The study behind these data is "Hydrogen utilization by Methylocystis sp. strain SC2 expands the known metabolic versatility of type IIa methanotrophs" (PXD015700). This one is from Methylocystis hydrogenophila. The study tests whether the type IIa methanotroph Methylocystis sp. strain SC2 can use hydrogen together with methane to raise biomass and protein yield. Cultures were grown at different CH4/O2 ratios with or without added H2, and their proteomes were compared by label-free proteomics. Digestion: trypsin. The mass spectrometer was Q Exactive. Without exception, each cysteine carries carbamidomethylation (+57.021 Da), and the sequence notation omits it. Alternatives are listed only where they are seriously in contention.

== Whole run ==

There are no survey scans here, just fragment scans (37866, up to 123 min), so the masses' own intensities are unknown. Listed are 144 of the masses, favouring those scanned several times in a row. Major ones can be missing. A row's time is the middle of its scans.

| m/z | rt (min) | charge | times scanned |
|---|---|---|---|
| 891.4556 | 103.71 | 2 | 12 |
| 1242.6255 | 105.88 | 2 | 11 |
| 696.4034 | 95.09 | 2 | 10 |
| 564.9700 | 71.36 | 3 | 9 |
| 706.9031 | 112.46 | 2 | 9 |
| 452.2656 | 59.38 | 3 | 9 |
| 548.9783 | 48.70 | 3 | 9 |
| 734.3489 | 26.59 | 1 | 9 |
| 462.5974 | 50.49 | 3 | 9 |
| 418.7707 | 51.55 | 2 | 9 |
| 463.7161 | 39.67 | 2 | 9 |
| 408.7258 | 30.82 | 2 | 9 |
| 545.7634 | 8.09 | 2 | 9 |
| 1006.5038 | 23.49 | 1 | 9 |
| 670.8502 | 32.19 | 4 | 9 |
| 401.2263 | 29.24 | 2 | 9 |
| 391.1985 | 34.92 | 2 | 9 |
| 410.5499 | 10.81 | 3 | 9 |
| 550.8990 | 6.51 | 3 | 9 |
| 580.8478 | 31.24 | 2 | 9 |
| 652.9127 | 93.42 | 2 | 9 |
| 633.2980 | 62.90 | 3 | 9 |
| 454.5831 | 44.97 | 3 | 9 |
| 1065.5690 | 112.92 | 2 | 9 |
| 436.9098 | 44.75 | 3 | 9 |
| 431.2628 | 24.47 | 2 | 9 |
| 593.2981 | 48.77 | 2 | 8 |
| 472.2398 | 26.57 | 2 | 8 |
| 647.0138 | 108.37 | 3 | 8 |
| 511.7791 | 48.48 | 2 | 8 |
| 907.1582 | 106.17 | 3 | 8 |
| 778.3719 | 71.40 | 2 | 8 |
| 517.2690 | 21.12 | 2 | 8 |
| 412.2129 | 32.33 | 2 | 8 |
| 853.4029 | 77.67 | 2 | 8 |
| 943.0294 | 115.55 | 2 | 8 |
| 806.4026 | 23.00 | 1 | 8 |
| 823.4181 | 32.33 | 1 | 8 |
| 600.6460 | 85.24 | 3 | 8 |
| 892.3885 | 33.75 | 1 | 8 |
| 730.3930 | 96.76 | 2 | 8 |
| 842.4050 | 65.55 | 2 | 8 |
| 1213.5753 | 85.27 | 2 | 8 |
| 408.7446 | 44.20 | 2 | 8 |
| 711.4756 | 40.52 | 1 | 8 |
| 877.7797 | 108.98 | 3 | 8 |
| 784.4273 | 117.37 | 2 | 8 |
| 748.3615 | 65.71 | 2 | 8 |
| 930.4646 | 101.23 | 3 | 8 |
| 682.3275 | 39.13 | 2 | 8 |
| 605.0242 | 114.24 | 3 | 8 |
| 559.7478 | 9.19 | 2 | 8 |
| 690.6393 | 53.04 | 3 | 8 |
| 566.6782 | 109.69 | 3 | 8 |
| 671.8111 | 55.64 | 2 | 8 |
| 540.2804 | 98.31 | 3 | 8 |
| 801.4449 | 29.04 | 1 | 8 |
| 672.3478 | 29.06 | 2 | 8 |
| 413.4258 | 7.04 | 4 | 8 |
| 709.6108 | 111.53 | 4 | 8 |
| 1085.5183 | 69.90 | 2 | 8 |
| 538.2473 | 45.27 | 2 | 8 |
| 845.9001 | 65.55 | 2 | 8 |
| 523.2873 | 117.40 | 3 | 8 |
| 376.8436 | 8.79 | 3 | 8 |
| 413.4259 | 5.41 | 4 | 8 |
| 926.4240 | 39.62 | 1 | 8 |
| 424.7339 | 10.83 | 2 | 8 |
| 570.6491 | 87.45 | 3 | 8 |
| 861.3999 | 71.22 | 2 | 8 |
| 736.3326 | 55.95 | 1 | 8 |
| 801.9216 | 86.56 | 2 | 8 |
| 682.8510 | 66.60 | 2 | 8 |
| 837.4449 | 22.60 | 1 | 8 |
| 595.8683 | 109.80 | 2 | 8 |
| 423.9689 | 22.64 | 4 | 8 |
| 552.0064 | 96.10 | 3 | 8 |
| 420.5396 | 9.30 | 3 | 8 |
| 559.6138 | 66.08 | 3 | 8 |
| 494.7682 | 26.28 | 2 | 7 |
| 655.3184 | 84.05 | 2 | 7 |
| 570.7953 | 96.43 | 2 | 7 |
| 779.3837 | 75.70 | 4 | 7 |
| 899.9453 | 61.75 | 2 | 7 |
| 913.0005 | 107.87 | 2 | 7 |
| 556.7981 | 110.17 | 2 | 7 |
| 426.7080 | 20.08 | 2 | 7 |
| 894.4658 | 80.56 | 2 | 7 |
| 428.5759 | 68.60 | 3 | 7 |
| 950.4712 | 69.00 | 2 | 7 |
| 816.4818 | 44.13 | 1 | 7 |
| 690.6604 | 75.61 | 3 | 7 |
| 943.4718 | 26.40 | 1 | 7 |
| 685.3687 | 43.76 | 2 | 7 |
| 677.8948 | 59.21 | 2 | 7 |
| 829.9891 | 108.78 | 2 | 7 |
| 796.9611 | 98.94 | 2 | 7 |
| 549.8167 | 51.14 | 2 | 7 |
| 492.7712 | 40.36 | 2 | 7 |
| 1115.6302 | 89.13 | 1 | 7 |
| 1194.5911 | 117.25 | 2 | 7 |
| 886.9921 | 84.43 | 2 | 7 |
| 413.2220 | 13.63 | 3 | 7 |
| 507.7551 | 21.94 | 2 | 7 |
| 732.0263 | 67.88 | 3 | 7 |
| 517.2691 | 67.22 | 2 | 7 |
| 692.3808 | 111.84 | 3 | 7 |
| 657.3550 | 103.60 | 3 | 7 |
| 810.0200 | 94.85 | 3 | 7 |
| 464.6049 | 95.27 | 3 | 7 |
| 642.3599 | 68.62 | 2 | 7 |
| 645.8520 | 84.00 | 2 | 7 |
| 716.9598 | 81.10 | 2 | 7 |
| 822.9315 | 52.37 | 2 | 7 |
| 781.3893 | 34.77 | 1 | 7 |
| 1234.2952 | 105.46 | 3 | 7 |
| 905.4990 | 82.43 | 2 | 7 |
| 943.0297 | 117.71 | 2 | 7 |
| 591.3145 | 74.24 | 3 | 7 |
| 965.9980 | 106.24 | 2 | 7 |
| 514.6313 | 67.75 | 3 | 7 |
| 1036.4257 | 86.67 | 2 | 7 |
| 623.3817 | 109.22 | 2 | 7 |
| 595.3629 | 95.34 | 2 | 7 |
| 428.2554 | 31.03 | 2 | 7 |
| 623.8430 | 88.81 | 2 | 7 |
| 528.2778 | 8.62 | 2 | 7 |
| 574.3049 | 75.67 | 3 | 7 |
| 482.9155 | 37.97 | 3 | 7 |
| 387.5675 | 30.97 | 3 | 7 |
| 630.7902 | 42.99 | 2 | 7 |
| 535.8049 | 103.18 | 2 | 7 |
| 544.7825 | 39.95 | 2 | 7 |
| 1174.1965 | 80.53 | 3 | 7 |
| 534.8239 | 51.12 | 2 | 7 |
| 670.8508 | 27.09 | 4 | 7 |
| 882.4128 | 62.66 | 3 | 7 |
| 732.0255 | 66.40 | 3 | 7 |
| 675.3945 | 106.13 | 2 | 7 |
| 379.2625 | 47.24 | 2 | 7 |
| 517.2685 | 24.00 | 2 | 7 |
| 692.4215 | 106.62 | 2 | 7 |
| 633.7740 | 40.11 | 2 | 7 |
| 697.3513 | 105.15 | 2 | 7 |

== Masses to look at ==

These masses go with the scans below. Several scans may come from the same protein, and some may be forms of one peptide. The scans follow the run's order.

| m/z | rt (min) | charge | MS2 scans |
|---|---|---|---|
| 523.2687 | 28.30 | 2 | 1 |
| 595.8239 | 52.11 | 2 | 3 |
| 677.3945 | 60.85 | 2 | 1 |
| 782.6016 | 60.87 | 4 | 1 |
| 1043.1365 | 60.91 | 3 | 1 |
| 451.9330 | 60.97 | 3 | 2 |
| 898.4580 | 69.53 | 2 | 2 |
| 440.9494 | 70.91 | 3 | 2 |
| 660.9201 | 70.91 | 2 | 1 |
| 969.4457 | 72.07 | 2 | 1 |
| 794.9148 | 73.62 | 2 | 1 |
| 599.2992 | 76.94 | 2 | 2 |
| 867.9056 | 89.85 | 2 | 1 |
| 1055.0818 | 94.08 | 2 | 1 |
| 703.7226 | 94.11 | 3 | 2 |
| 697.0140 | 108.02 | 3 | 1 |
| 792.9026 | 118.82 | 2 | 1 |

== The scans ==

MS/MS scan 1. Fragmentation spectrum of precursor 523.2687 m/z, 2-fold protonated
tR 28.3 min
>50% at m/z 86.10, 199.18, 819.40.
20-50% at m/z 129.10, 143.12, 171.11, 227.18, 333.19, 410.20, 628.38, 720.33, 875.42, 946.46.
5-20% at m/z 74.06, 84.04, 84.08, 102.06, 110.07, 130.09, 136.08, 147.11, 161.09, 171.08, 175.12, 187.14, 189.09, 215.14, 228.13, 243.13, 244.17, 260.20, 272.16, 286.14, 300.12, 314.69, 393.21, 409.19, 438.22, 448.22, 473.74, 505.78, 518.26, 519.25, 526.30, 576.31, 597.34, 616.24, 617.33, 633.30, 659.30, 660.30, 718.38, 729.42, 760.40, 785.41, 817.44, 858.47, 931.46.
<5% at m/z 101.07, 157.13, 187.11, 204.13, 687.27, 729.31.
Sequence: VADYAHELK
Assignment confidence: firm
Runners-up: none
Source protein: Iron-sulfur cluster assembly scaffold protein (EHO51_04890, A0A3G8M2C9, Methylocystis rosea)
What each peak is:
84.04  imm(E-H2O)
84.08  imm(K-NH3)
86.10  imm(L/I)
102.06  imm(E)
110.07  imm(H)
129.10  y1-H2O
130.09  y1-NH3
136.08  imm(Y)
143.12  a2
147.11  y1
171.11  b2
260.20  y2
286.14  b3
438.22  y7++
473.74  y8++
526.30  y4
597.34  y5
760.40  y6
875.42  y7
946.46  y8

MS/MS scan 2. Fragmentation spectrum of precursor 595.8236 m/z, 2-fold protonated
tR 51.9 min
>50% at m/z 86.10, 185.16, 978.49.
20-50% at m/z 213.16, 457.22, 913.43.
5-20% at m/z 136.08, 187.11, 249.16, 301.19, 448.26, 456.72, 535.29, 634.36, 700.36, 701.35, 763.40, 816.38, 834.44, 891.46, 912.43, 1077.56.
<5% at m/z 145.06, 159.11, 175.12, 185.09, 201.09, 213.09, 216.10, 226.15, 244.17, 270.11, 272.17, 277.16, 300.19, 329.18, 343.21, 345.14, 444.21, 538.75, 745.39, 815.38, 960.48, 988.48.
Sequence: IVSGAEVSFGPK
Assignment confidence: firm
Runners-up: none
Source protein: DUF4331 domain-containing protein (F7D13_12900, A0ABX6ELP8, Methylocystis rosea)
What each peak is:
86.10  imm(L/I)
145.06  internal SG
159.11  internal VS-CO
185.16  a2
187.11  internal VS
201.09  internal AE
213.16  b2
216.10  internal SGA
226.15  y2-H2O
244.17  y2
300.19  b3
301.19  y3
345.14  internal SGAE
535.29  y5
634.36  y6
745.39  y7-H2O
763.40  y7
834.44  y8
891.46  y9
960.48  y10-H2O
978.49  y10
1077.56  y11

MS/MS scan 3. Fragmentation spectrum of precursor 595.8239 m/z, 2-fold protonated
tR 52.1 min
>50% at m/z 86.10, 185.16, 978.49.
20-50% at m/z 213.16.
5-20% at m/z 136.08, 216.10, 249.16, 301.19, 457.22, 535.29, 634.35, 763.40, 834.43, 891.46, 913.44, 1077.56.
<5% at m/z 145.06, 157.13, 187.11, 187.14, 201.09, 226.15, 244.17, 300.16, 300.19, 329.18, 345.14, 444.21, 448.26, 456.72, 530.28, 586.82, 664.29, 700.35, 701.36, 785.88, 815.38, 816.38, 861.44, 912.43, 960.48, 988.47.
The same precursor as scan 2 and at about the same time. The peaks in common include scan 2's y3, y5, y6, y7, y8, y9, y10 and y11.
Sequence: IVSGAEVSFGPK
Assignment confidence: firm
Runners-up: none
Source protein: DUF4331 domain-containing protein (F7D13_12900, A0ABX6ELP8, Methylocystis rosea)
What each peak is:
86.10  imm(L/I)
145.06  internal SG
185.16  a2
187.11  internal VS
201.09  internal AE
213.16  b2
216.10  internal SGA
226.15  y2-H2O
244.17  y2
300.16  internal AEV
300.19  b3
301.19  y3
345.14  internal SGAE
530.28  y11-H2O++
535.29  y5
586.82  precursor-H2O++
634.35  y6
763.40  y7
834.43  y8
891.46  y9
960.48  y10-H2O
978.49  y10
1077.56  y11

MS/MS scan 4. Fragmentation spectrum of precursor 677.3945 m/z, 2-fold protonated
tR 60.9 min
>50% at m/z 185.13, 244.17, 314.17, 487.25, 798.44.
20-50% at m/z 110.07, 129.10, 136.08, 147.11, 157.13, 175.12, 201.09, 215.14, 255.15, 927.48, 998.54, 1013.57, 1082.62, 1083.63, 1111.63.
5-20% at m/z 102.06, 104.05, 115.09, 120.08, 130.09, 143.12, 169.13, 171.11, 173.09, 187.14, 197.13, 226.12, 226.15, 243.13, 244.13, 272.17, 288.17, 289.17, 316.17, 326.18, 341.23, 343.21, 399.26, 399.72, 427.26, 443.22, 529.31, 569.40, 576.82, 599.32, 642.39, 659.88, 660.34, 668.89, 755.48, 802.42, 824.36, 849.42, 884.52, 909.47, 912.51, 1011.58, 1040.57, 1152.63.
Sequence: ALREELLSVAPR
Assignment confidence: firm
Runners-up: none
Source protein: Adenylosuccinate synthetase (purA, A0ABX6EM86, Methylocystis rosea)
What each peak is:
102.06  imm(E)
157.13  a2
175.12  y1
185.13  b2
255.15  y2-NH3
272.17  y2
326.18  y3-NH3
341.23  b3
343.21  y3
529.31  y5
576.82  y10-NH3++
599.32  b5
642.39  y6
668.89  precursor-NH3++
755.48  y7
884.52  y8
912.51  b8
1011.58  b9
1013.57  y9
1082.62  b10
1152.63  y10-NH3

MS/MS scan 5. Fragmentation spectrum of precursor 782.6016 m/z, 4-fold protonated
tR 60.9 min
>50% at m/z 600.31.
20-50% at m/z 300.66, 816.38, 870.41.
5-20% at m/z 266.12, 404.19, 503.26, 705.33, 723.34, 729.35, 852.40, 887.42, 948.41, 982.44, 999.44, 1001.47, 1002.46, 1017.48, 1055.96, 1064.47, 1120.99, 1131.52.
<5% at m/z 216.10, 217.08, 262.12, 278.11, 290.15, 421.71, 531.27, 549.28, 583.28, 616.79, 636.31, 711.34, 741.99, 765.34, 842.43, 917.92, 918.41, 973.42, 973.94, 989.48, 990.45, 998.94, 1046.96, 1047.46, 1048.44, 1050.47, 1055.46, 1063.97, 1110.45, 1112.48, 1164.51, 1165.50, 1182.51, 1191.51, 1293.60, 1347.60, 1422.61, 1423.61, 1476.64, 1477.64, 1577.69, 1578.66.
Sequence: AGHPSVSSFFNTDETKEEYNASEPVNDR
Assignment confidence: firm
Runners-up: none
Source protein: DUF4331 domain-containing protein (F7D13_12900, A0ABX6ELP8, Methylocystis rosea)
What each peak is:
216.10  internal NT
217.08  internal TD
262.12  internal FN
266.12  b3
278.11  internal YN
290.15  y2
300.66  y5++
404.19  y3
503.26  y4
531.27  b6-H2O
549.28  b6
583.28  y5-NH3
600.31  y5
616.79  b12++
636.31  b7
705.33  b8-H2O
711.34  y6-H2O
723.34  b8
729.35  y6
816.38  y7
852.40  b9-H2O
870.41  b9
887.42  y8
917.92  b17++
948.41  y16++
982.44  b18++
989.48  a10
998.94  y17++
999.44  y17++ 13C
1001.47  y9
1017.48  b10
1046.96  y18-H2O++
1047.46  y18-NH3++
1055.46  b19-NH3++
1055.96  y18++
1063.97  b19++
1064.47  b19++ 13C
1112.48  b20-NH3++
1120.99  b20++
1131.52  b11
1191.51  b22-NH3++
1347.60  b13
1422.61  y12
1423.61  y12 13C
1476.64  b14
1477.64  b14 13C
1577.69  b15

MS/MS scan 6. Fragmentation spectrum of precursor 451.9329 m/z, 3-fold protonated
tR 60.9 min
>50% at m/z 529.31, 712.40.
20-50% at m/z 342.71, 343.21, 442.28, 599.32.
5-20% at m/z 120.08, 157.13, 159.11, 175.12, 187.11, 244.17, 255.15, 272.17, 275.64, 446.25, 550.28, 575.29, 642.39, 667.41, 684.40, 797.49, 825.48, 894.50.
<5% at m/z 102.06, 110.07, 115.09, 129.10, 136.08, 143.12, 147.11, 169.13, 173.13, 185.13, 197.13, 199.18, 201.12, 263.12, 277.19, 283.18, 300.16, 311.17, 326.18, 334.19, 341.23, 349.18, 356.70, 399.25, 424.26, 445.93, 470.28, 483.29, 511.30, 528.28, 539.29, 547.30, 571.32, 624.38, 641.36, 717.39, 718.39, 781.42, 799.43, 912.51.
The same neutral mass as scan 4, at another charge and at about the same time. Recurring here: scan 4's b3, b5, b8, y1, y2, y3, y5 and y6.
Sequence: ALREELLSVAPR
Assignment confidence: firm
Runners-up: none
Source protein: Adenylosuccinate synthetase (purA, A0ABX6EM86, Methylocystis rosea)
What each peak is:
102.06  imm(E)
157.13  a2
159.11  internal SV-CO
173.13  internal LS-CO
175.12  y1
185.13  b2
187.11  internal SV
201.12  internal LS
255.15  y2-NH3
272.17  y2
300.16  b5++
326.18  y3-NH3
341.23  b3
343.21  y3
356.70  b6++
442.28  y4
445.93  precursor-H2O+++
446.25  precursor-NH3+++
470.28  b4
511.30  y5-H2O
528.28  internal LREE
529.31  y5
571.32  a5
599.32  b5
624.38  y6-H2O
642.39  y6
684.40  a6
712.40  b6
797.49  a7
825.48  b7
894.50  b8-H2O
912.51  b8

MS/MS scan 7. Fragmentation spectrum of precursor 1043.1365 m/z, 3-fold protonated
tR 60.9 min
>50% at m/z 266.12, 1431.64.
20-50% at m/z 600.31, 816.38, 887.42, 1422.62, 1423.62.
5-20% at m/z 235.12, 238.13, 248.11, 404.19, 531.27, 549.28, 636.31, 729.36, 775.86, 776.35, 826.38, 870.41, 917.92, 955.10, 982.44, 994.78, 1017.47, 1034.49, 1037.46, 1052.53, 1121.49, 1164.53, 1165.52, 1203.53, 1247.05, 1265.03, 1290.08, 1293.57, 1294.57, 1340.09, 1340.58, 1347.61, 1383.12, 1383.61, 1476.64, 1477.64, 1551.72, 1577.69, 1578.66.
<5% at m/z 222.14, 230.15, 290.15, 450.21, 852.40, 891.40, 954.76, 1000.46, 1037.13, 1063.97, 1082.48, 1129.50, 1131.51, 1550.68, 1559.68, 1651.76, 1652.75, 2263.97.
The same neutral mass as scan 5, at another charge and at about the same time. Shared peaks include that scan's b19++, y2, y3, y5, y6, y7, y8 and y12.
Sequence: AGHPSVSSFFNTDETKEEYNASEPVNDR
Assignment confidence: firm
Runners-up: none
Source protein: DUF4331 domain-containing protein (F7D13_12900, A0ABX6ELP8, Methylocystis rosea)
What each peak is:
230.15  internal TK
235.12  internal HP
238.13  a3
248.11  b3-H2O
266.12  b3
290.15  y2
404.19  y3
450.21  b5
531.27  b6-H2O
549.28  b6
600.31  y5
636.31  b7
729.36  y6
775.86  y13++
816.38  y7
826.38  y14++
852.40  b9-H2O
870.41  b9
887.42  y8
917.92  b17++
954.76  y25+++
955.10  y25+++ 13C
982.44  b18++
1017.47  b10
1037.13  precursor-H2O+++
1037.46  precursor-NH3+++
1063.97  b19++
1129.50  y19++
1164.53  y10
1165.52  y10 13C
1293.57  y11
1347.61  b13
1383.12  y24++
1383.61  y24++ 13C
1422.62  y12
1423.62  y12 13C
1431.64  y25++
1476.64  b14
1477.64  b14 13C
1559.68  b15-H2O
1577.69  b15
1651.76  y14
1652.75  y14 13C

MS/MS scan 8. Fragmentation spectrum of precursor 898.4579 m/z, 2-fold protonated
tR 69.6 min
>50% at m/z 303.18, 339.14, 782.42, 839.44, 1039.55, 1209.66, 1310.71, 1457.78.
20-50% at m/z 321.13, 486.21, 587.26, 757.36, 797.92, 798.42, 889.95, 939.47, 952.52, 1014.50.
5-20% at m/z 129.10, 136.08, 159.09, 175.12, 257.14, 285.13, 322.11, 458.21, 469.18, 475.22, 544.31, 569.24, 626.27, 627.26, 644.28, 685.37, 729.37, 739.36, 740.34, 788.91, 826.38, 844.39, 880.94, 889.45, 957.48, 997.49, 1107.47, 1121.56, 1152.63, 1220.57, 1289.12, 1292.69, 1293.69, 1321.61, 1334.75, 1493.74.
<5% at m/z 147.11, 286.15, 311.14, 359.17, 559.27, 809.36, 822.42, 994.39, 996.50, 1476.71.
Sequence: SNHFTGLSLGPPLGDQR
Assignment confidence: firm
Runners-up: none
Source protein: DUF4331 domain-containing protein (F7D13_12900, A0ABX6ELP8, Methylocystis rosea)
What each peak is:
175.12  y1
257.14  internal HF-CO
285.13  internal HF
286.15  y2-NH3
303.18  y2
311.14  a3
321.13  b3-H2O
322.11  b3-NH3
339.14  b3
458.21  a4
469.18  b4-NH3
475.22  y4
486.21  b4
569.24  b5-H2O
587.26  b5
626.27  b6-H2O
627.26  b6-NH3
644.28  b6
685.37  y6
729.37  a7
739.36  b7-H2O
740.34  b7-NH3
757.36  b7
782.42  y7
788.91  y15-H2O++
797.92  y15++
798.42  y15++ 13C
822.42  y8-NH3
826.38  b8-H2O
839.44  y8
844.39  b8
889.45  precursor-H2O++
889.95  precursor-NH3++
939.47  b9-H2O
952.52  y9
957.48  b9
996.50  b10-H2O
1014.50  b10
1039.55  y10
1152.63  y11
1209.66  y12
1292.69  y13-H2O
1293.69  y13-NH3
1310.71  y13
1457.78  y14
1476.71  b15-NH3
1493.74  b15

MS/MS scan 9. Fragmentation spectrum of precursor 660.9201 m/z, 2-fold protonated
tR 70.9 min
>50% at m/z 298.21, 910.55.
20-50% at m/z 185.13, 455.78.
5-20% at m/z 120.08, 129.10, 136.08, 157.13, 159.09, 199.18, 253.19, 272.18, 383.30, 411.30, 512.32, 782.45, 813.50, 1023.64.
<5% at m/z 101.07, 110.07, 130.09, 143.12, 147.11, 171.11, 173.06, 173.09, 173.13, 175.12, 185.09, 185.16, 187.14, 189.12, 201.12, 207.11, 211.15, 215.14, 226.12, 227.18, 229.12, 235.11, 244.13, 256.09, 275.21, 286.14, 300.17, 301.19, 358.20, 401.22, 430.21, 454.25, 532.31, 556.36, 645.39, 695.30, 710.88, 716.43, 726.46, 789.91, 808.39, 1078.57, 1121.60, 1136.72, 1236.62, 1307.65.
Sequence: LALLPSGIVRPGK
Assignment confidence: firm
Runners-up: none
Source protein: Adenylosuccinate synthetase (purA, A0ABX6EM86, Methylocystis rosea)
What each peak is:
129.10  y1-H2O
130.09  y1-NH3
143.12  internal GI-CO
147.11  y1
157.13  a2
171.11  internal GI
185.09  internal PS
185.13  b2
199.18  internal LL-CO
211.15  internal LP
227.18  internal LL
298.21  b3
301.19  y3
383.30  a4
411.30  b4
455.78  y9++
512.32  y10++
556.36  y5
726.46  y7
813.50  y8
910.55  y9
1023.64  y10
1136.72  y11

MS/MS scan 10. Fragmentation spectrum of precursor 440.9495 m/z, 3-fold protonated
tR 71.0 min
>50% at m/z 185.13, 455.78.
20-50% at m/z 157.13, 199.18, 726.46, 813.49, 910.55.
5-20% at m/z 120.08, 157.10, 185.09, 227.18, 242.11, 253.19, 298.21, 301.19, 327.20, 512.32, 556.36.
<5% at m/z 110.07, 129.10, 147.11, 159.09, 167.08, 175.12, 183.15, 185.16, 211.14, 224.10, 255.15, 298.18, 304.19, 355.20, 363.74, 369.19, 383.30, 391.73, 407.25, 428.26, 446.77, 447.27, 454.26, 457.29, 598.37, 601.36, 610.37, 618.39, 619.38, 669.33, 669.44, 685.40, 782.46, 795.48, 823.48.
Same neutral mass as scan 9, at another charge and at about the same time. Recurring here: that scan's y1, y3, y5, y7, y8, y9, y9++ and y10++.
Sequence: LALLPSGIVRPGK
Assignment confidence: firm
Runners-up: none
Source protein: Adenylosuccinate synthetase (purA, A0ABX6EM86, Methylocystis rosea)
What each peak is:
129.10  y1-H2O
147.11  y1
157.10  internal PS-CO
157.13  a2
167.08  internal PS-H2O
183.15  internal LP-CO
185.09  internal PS
185.13  b2
199.18  internal LL-CO
211.14  internal LP
224.10  internal PSG-H2O
227.18  internal LL
242.11  internal PSG
298.18  internal LPS
298.21  b3
301.19  y3
355.20  internal LPSG
363.74  y7++
407.25  y8++
446.77  y9-H2O++
447.27  y9-NH3++
454.26  internal PSGIV
455.78  y9++
457.29  y4
512.32  y10++
556.36  y5
610.37  internal PSGIVR
669.44  y6
726.46  y7
795.48  y8-H2O
813.49  y8
910.55  y9

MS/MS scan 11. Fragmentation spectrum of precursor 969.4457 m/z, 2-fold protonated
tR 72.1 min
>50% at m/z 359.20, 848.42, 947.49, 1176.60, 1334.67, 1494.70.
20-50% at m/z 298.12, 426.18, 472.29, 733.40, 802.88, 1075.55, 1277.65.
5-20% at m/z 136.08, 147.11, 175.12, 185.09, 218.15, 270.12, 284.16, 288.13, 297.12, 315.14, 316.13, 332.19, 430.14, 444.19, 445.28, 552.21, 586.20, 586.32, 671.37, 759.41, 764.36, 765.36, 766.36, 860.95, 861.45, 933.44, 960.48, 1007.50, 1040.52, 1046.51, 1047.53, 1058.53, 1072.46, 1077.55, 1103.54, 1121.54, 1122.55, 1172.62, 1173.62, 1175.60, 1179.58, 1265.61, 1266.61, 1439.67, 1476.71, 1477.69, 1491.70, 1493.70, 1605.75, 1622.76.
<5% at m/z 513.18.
Sequence: EWQCGTTQVDFNLPSR
Assignment confidence: firm
Runners-up: none
Source protein: Threonine--tRNA ligase (thrS, A0ABX6EMX5, Methylocystis rosea)
What each peak is:
175.12  y1
185.09  internal PS
288.13  a2
298.12  b2-H2O
316.13  b2
359.20  y3
426.18  b3-H2O
444.19  b3
472.29  y4
586.20  b4-H2O
586.32  y5
733.40  y6
802.88  y14-H2O++
848.42  y7
947.49  y8
1058.53  y9-NH3
1072.46  b9-H2O
1075.55  y9
1176.60  y10
1277.65  y11
1334.67  y12
1476.71  y13-H2O
1477.69  y13-NH3
1494.70  y13
1605.75  y14-NH3
1622.76  y14

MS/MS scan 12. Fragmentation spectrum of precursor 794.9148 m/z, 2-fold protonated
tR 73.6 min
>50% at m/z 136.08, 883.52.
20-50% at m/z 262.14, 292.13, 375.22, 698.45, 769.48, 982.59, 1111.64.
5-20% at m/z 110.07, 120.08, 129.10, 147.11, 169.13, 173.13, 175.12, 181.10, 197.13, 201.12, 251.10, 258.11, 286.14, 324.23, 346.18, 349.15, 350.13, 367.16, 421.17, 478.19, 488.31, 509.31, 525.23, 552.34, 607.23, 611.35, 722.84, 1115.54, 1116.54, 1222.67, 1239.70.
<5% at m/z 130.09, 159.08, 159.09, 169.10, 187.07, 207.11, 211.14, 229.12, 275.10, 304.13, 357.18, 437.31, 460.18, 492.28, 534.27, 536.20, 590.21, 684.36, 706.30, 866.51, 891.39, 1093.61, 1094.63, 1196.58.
Sequence: ADYQEVNAPLLLDK
Assignment confidence: firm
Runners-up: none
Source protein: Threonine--tRNA ligase (thrS, A0ABX6EMX5, Methylocystis rosea)
What each peak is:
129.10  y1-H2O
130.09  y1-NH3
136.08  imm(Y)
147.11  y1
159.08  a2
169.10  internal AP
187.07  b2
201.12  internal EV-CO
211.14  internal PL
229.12  internal EV
258.11  internal QE
262.14  y2
292.13  internal YQ
324.23  internal PLL
350.13  b3
357.18  internal QEV
375.22  y3
421.17  internal YQE
437.31  internal PLLL
460.18  b4-H2O
478.19  b4
488.31  y4
536.20  internal DYQE
552.34  internal PLLLD
590.21  b5-NH3
607.23  b5
611.35  y11-H2O++
698.45  y6
706.30  b6
769.48  y7
883.52  y8
891.39  b8
982.59  y9
1111.64  y10
1222.67  y11-NH3
1239.70  y11

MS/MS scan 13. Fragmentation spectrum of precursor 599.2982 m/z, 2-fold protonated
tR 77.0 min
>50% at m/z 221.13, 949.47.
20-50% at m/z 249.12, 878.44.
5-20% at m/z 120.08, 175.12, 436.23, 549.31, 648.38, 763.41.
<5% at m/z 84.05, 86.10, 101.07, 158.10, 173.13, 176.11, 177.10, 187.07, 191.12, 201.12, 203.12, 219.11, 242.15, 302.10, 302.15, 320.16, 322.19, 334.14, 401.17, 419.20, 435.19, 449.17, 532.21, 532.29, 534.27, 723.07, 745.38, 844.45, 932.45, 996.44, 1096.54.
Sequence: TFADDVINFR
Assignment confidence: firm
Runners-up: none
Source protein: DUF4331 domain-containing protein (F7D13_12900, A0ABX6ELP8, Methylocystis rosea)
What each peak is:
86.10  imm(L/I)
120.08  imm(F)
175.12  y1
187.07  internal AD
191.12  internal FA-CO
219.11  internal FA
221.13  a2
249.12  b2
302.10  internal ADD
302.15  b3-H2O
320.16  b3
322.19  y2
334.14  internal FAD
401.17  internal ADDV
419.20  y3-NH3
435.19  b4
436.23  y3
449.17  internal FADD
532.21  b5-H2O
532.29  y4-NH3
549.31  y4
648.38  y5
763.41  y6
878.44  y7
932.45  y8-NH3
949.47  y8
1096.54  y9

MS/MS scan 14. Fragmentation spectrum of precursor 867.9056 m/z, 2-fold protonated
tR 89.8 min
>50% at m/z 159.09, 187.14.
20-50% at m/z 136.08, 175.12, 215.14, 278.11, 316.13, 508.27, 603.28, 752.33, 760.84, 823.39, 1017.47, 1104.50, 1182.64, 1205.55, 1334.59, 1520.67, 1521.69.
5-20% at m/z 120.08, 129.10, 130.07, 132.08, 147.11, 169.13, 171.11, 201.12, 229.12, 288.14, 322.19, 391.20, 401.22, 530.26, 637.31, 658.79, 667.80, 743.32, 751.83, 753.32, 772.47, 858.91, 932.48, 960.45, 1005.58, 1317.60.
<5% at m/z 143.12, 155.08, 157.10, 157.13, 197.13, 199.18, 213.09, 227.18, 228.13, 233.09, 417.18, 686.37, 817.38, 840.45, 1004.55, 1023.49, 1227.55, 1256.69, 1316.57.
Sequence: unidentified

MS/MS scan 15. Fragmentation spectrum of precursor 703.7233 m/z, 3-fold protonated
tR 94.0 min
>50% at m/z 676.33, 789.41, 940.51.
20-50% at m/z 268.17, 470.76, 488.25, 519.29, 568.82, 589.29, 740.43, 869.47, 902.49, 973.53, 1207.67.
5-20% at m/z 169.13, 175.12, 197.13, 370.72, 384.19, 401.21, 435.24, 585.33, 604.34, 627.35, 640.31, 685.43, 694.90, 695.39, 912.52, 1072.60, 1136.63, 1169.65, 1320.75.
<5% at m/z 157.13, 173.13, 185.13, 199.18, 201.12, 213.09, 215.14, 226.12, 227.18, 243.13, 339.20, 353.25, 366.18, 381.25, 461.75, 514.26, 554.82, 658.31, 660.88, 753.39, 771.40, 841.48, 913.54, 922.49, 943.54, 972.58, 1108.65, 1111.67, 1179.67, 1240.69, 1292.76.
Sequence: RVEELIEAPVALLSTSPER
Assignment confidence: firm
Runners-up: none
Source protein: Adenylosuccinate synthetase (purA, A0ABX6EM86, Methylocystis rosea)
What each peak is:
157.13  internal AL-CO
169.13  internal PV-CO
173.13  internal LS-CO
175.12  y1
185.13  internal AL
197.13  internal PV
199.18  internal LI-CO
201.12  internal LS
215.14  internal EL-CO
227.18  internal LI
243.13  internal EL
268.17  internal APV
339.20  internal APVA
370.72  b6++
381.25  internal PVAL
384.19  y3-NH3
401.21  y3
435.24  b7++
461.75  b8-H2O++
470.76  b8++
488.25  y4
514.26  b4
519.29  b9++
568.82  b10++
585.33  y11++
589.29  y5
604.34  b11++
627.35  b5
658.31  y6-H2O
660.88  b12++
676.33  y6
740.43  b6
771.40  y7-H2O
789.41  y7
841.48  a7
869.47  b7
902.49  y8
912.52  a8
922.49  b8-H2O
940.51  b8
973.53  y9
1072.60  y10
1136.63  b10
1169.65  y11
1179.67  a11
1207.67  b11
1240.69  y12
1292.76  a12
1320.75  b12

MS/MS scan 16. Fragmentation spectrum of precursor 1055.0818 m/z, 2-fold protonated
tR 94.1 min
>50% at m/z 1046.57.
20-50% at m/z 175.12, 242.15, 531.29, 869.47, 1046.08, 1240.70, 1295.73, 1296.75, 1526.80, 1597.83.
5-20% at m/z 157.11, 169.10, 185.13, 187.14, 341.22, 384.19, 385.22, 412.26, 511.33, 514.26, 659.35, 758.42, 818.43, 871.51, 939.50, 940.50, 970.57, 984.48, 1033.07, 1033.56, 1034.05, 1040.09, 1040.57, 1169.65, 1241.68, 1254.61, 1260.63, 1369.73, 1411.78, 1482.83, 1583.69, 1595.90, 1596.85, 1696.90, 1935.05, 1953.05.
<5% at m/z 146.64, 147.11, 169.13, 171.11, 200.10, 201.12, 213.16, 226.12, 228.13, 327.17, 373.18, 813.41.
The same neutral mass as scan 15, at another charge and at about the same time. Recurring here: scan 15's b4, b7, b8, y1, y11 and y12.
Sequence: RVEELIEAPVALLSTSPER
Assignment confidence: good
Runners-up: none
Source protein: Adenylosuccinate synthetase (purA, A0ABX6EM86, Methylocystis rosea)
What each peak is:
157.11  y1-H2O
169.10  internal AP
171.11  internal VA
175.12  y1
185.13  internal AL
201.12  internal LS
384.19  y3-NH3
385.22  b3
514.26  b4
869.47  b7
940.50  b8
1046.08  precursor-H2O++
1046.57  precursor-NH3++
1169.65  y11
1240.70  y12
1369.73  y13
1482.83  y14
1595.90  y15
1935.05  b18
1953.05  y18

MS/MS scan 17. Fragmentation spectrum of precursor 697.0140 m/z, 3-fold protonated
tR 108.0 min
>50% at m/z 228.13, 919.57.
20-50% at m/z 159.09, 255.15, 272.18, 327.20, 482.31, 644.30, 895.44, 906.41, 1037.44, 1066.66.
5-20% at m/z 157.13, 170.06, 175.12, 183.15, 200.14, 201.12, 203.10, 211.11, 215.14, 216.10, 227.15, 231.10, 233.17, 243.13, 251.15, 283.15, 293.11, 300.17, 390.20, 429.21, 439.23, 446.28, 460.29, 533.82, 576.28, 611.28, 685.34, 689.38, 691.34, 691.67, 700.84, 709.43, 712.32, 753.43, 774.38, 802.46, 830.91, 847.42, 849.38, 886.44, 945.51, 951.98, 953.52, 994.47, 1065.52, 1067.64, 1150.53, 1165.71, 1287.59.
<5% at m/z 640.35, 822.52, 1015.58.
Sequence: WLELFIHLMGHTGDYTR
Assignment confidence: firm
Runners-up: none
Source protein: DUF4331 domain-containing protein (F7D13_12900, A0ABX6ELP8, Methylocystis rosea)
What each peak is:
159.09  imm(W)
175.12  y1
272.18  a2
300.17  b2
390.20  internal ELF
429.21  b3
439.23  y3
611.28  y5
644.30  y11++
691.34  precursor-NH3+++
691.67  precursor-NH3+++ 13C
700.84  y12++
712.32  y6
774.38  y13++
830.91  y14++
849.38  y7
886.44  y15-H2O++
895.44  y15++
906.41  y8
951.98  y16++
1037.44  y9
1150.53  y10
1287.59  y11
Likely co-fragmented peptide: LNVFPINIPPLR [z=2] - b2 228.13, b3 327.20, y4 482.31, y6 709.43, y7 822.52, y8 919.57, y10 1165.71

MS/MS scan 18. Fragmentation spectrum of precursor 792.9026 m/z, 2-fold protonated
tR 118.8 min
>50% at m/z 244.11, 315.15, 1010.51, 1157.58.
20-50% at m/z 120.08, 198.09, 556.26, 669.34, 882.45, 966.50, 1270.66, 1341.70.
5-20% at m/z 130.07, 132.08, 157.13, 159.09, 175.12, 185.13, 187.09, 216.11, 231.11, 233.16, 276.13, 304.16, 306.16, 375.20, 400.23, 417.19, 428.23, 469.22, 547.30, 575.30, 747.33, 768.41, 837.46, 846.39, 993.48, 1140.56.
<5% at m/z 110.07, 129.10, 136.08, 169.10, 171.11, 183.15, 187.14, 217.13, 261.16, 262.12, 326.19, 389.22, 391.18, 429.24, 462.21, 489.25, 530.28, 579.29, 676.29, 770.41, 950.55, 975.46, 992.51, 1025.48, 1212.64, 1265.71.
Sequence: GWALFQNVISYMR
Assignment confidence: firm
Runners-up: none
Source protein: Threonine--tRNA ligase (thrS, A0ABX6EMX5, Methylocystis rosea)
What each peak is:
120.08  imm(F)
136.08  imm(Y)
157.13  internal AL-CO
159.09  imm(W)
175.12  y1
185.13  internal AL
216.11  a2
233.16  internal LF-CO
244.11  b2
261.16  internal LF
276.13  internal FQ
306.16  y2
315.15  b3
389.22  internal LFQ
400.23  a4
428.23  b4
469.22  y3
489.25  internal FQNV
547.30  a5
556.26  y4
575.30  b5
579.29  y9++
669.34  y5
768.41  y6
882.45  y7
993.48  y8-NH3
1010.51  y8
1140.56  y9-NH3
1157.58  y9
1270.66  y10
1341.70  y11

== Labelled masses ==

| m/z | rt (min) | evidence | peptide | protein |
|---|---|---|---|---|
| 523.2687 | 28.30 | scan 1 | VADYAHELK | Iron-sulfur cluster assembly scaffold protein (A0A3G8M2C9) |
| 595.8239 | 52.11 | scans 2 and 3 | IVSGAEVSFGPK | DUF4331 domain-containing protein (A0ABX6ELP8) |
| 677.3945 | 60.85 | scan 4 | ALREELLSVAPR | purA |
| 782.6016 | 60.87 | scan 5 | AGHPSVSSFFNTDETKEEYNASEPVNDR | DUF4331 domain-containing protein (A0ABX6ELP8) |
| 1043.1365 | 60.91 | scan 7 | AGHPSVSSFFNTDETKEEYNASEPVNDR | DUF4331 domain-containing protein (A0ABX6ELP8) |
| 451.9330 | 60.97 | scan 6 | ALREELLSVAPR | purA |
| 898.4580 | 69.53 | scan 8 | SNHFTGLSLGPPLGDQR | DUF4331 domain-containing protein (A0ABX6ELP8) |
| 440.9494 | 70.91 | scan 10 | LALLPSGIVRPGK | purA |
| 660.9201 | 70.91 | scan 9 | LALLPSGIVRPGK | purA |
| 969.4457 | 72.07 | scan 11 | EWQCGTTQVDFNLPSR | thrS |
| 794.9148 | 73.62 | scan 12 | ADYQEVNAPLLLDK | thrS |
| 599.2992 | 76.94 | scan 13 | TFADDVINFR | DUF4331 domain-containing protein (A0ABX6ELP8) |
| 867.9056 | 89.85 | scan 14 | unlabelled | - |
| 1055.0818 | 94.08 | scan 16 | RVEELIEAPVALLSTSPER | purA |
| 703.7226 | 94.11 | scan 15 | RVEELIEAPVALLSTSPER | purA |
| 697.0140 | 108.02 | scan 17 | WLELFIHLMGHTGDYTR | DUF4331 domain-containing protein (A0ABX6ELP8) |
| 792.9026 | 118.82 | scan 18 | GWALFQNVISYMR | thrS |

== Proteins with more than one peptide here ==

- Scans 2, 3, 5, 7, 8, 13 and 17: 5 peptides of DUF4331 domain-containing protein (F7D13_12900, A0ABX6ELP8, Methylocystis rosea). These scans cover residues 2-18, 105-116, 215-242, 245-261 and 293-302 of its 335 residues.
- Scans 4, 6, 9, 10, 15 and 16: 3 peptides of Adenylosuccinate synthetase (purA, A0ABX6EM86, Methylocystis rosea). These scans cover residues 52-64, 185-196 and 400-418 of its 430 residues.
- Scans 11, 12 and 18: 3 peptides of Threonine--tRNA ligase (thrS, A0ABX6EMX5, Methylocystis rosea). These scans cover residues 270-282, 287-300 and 488-503 of its 650 residues.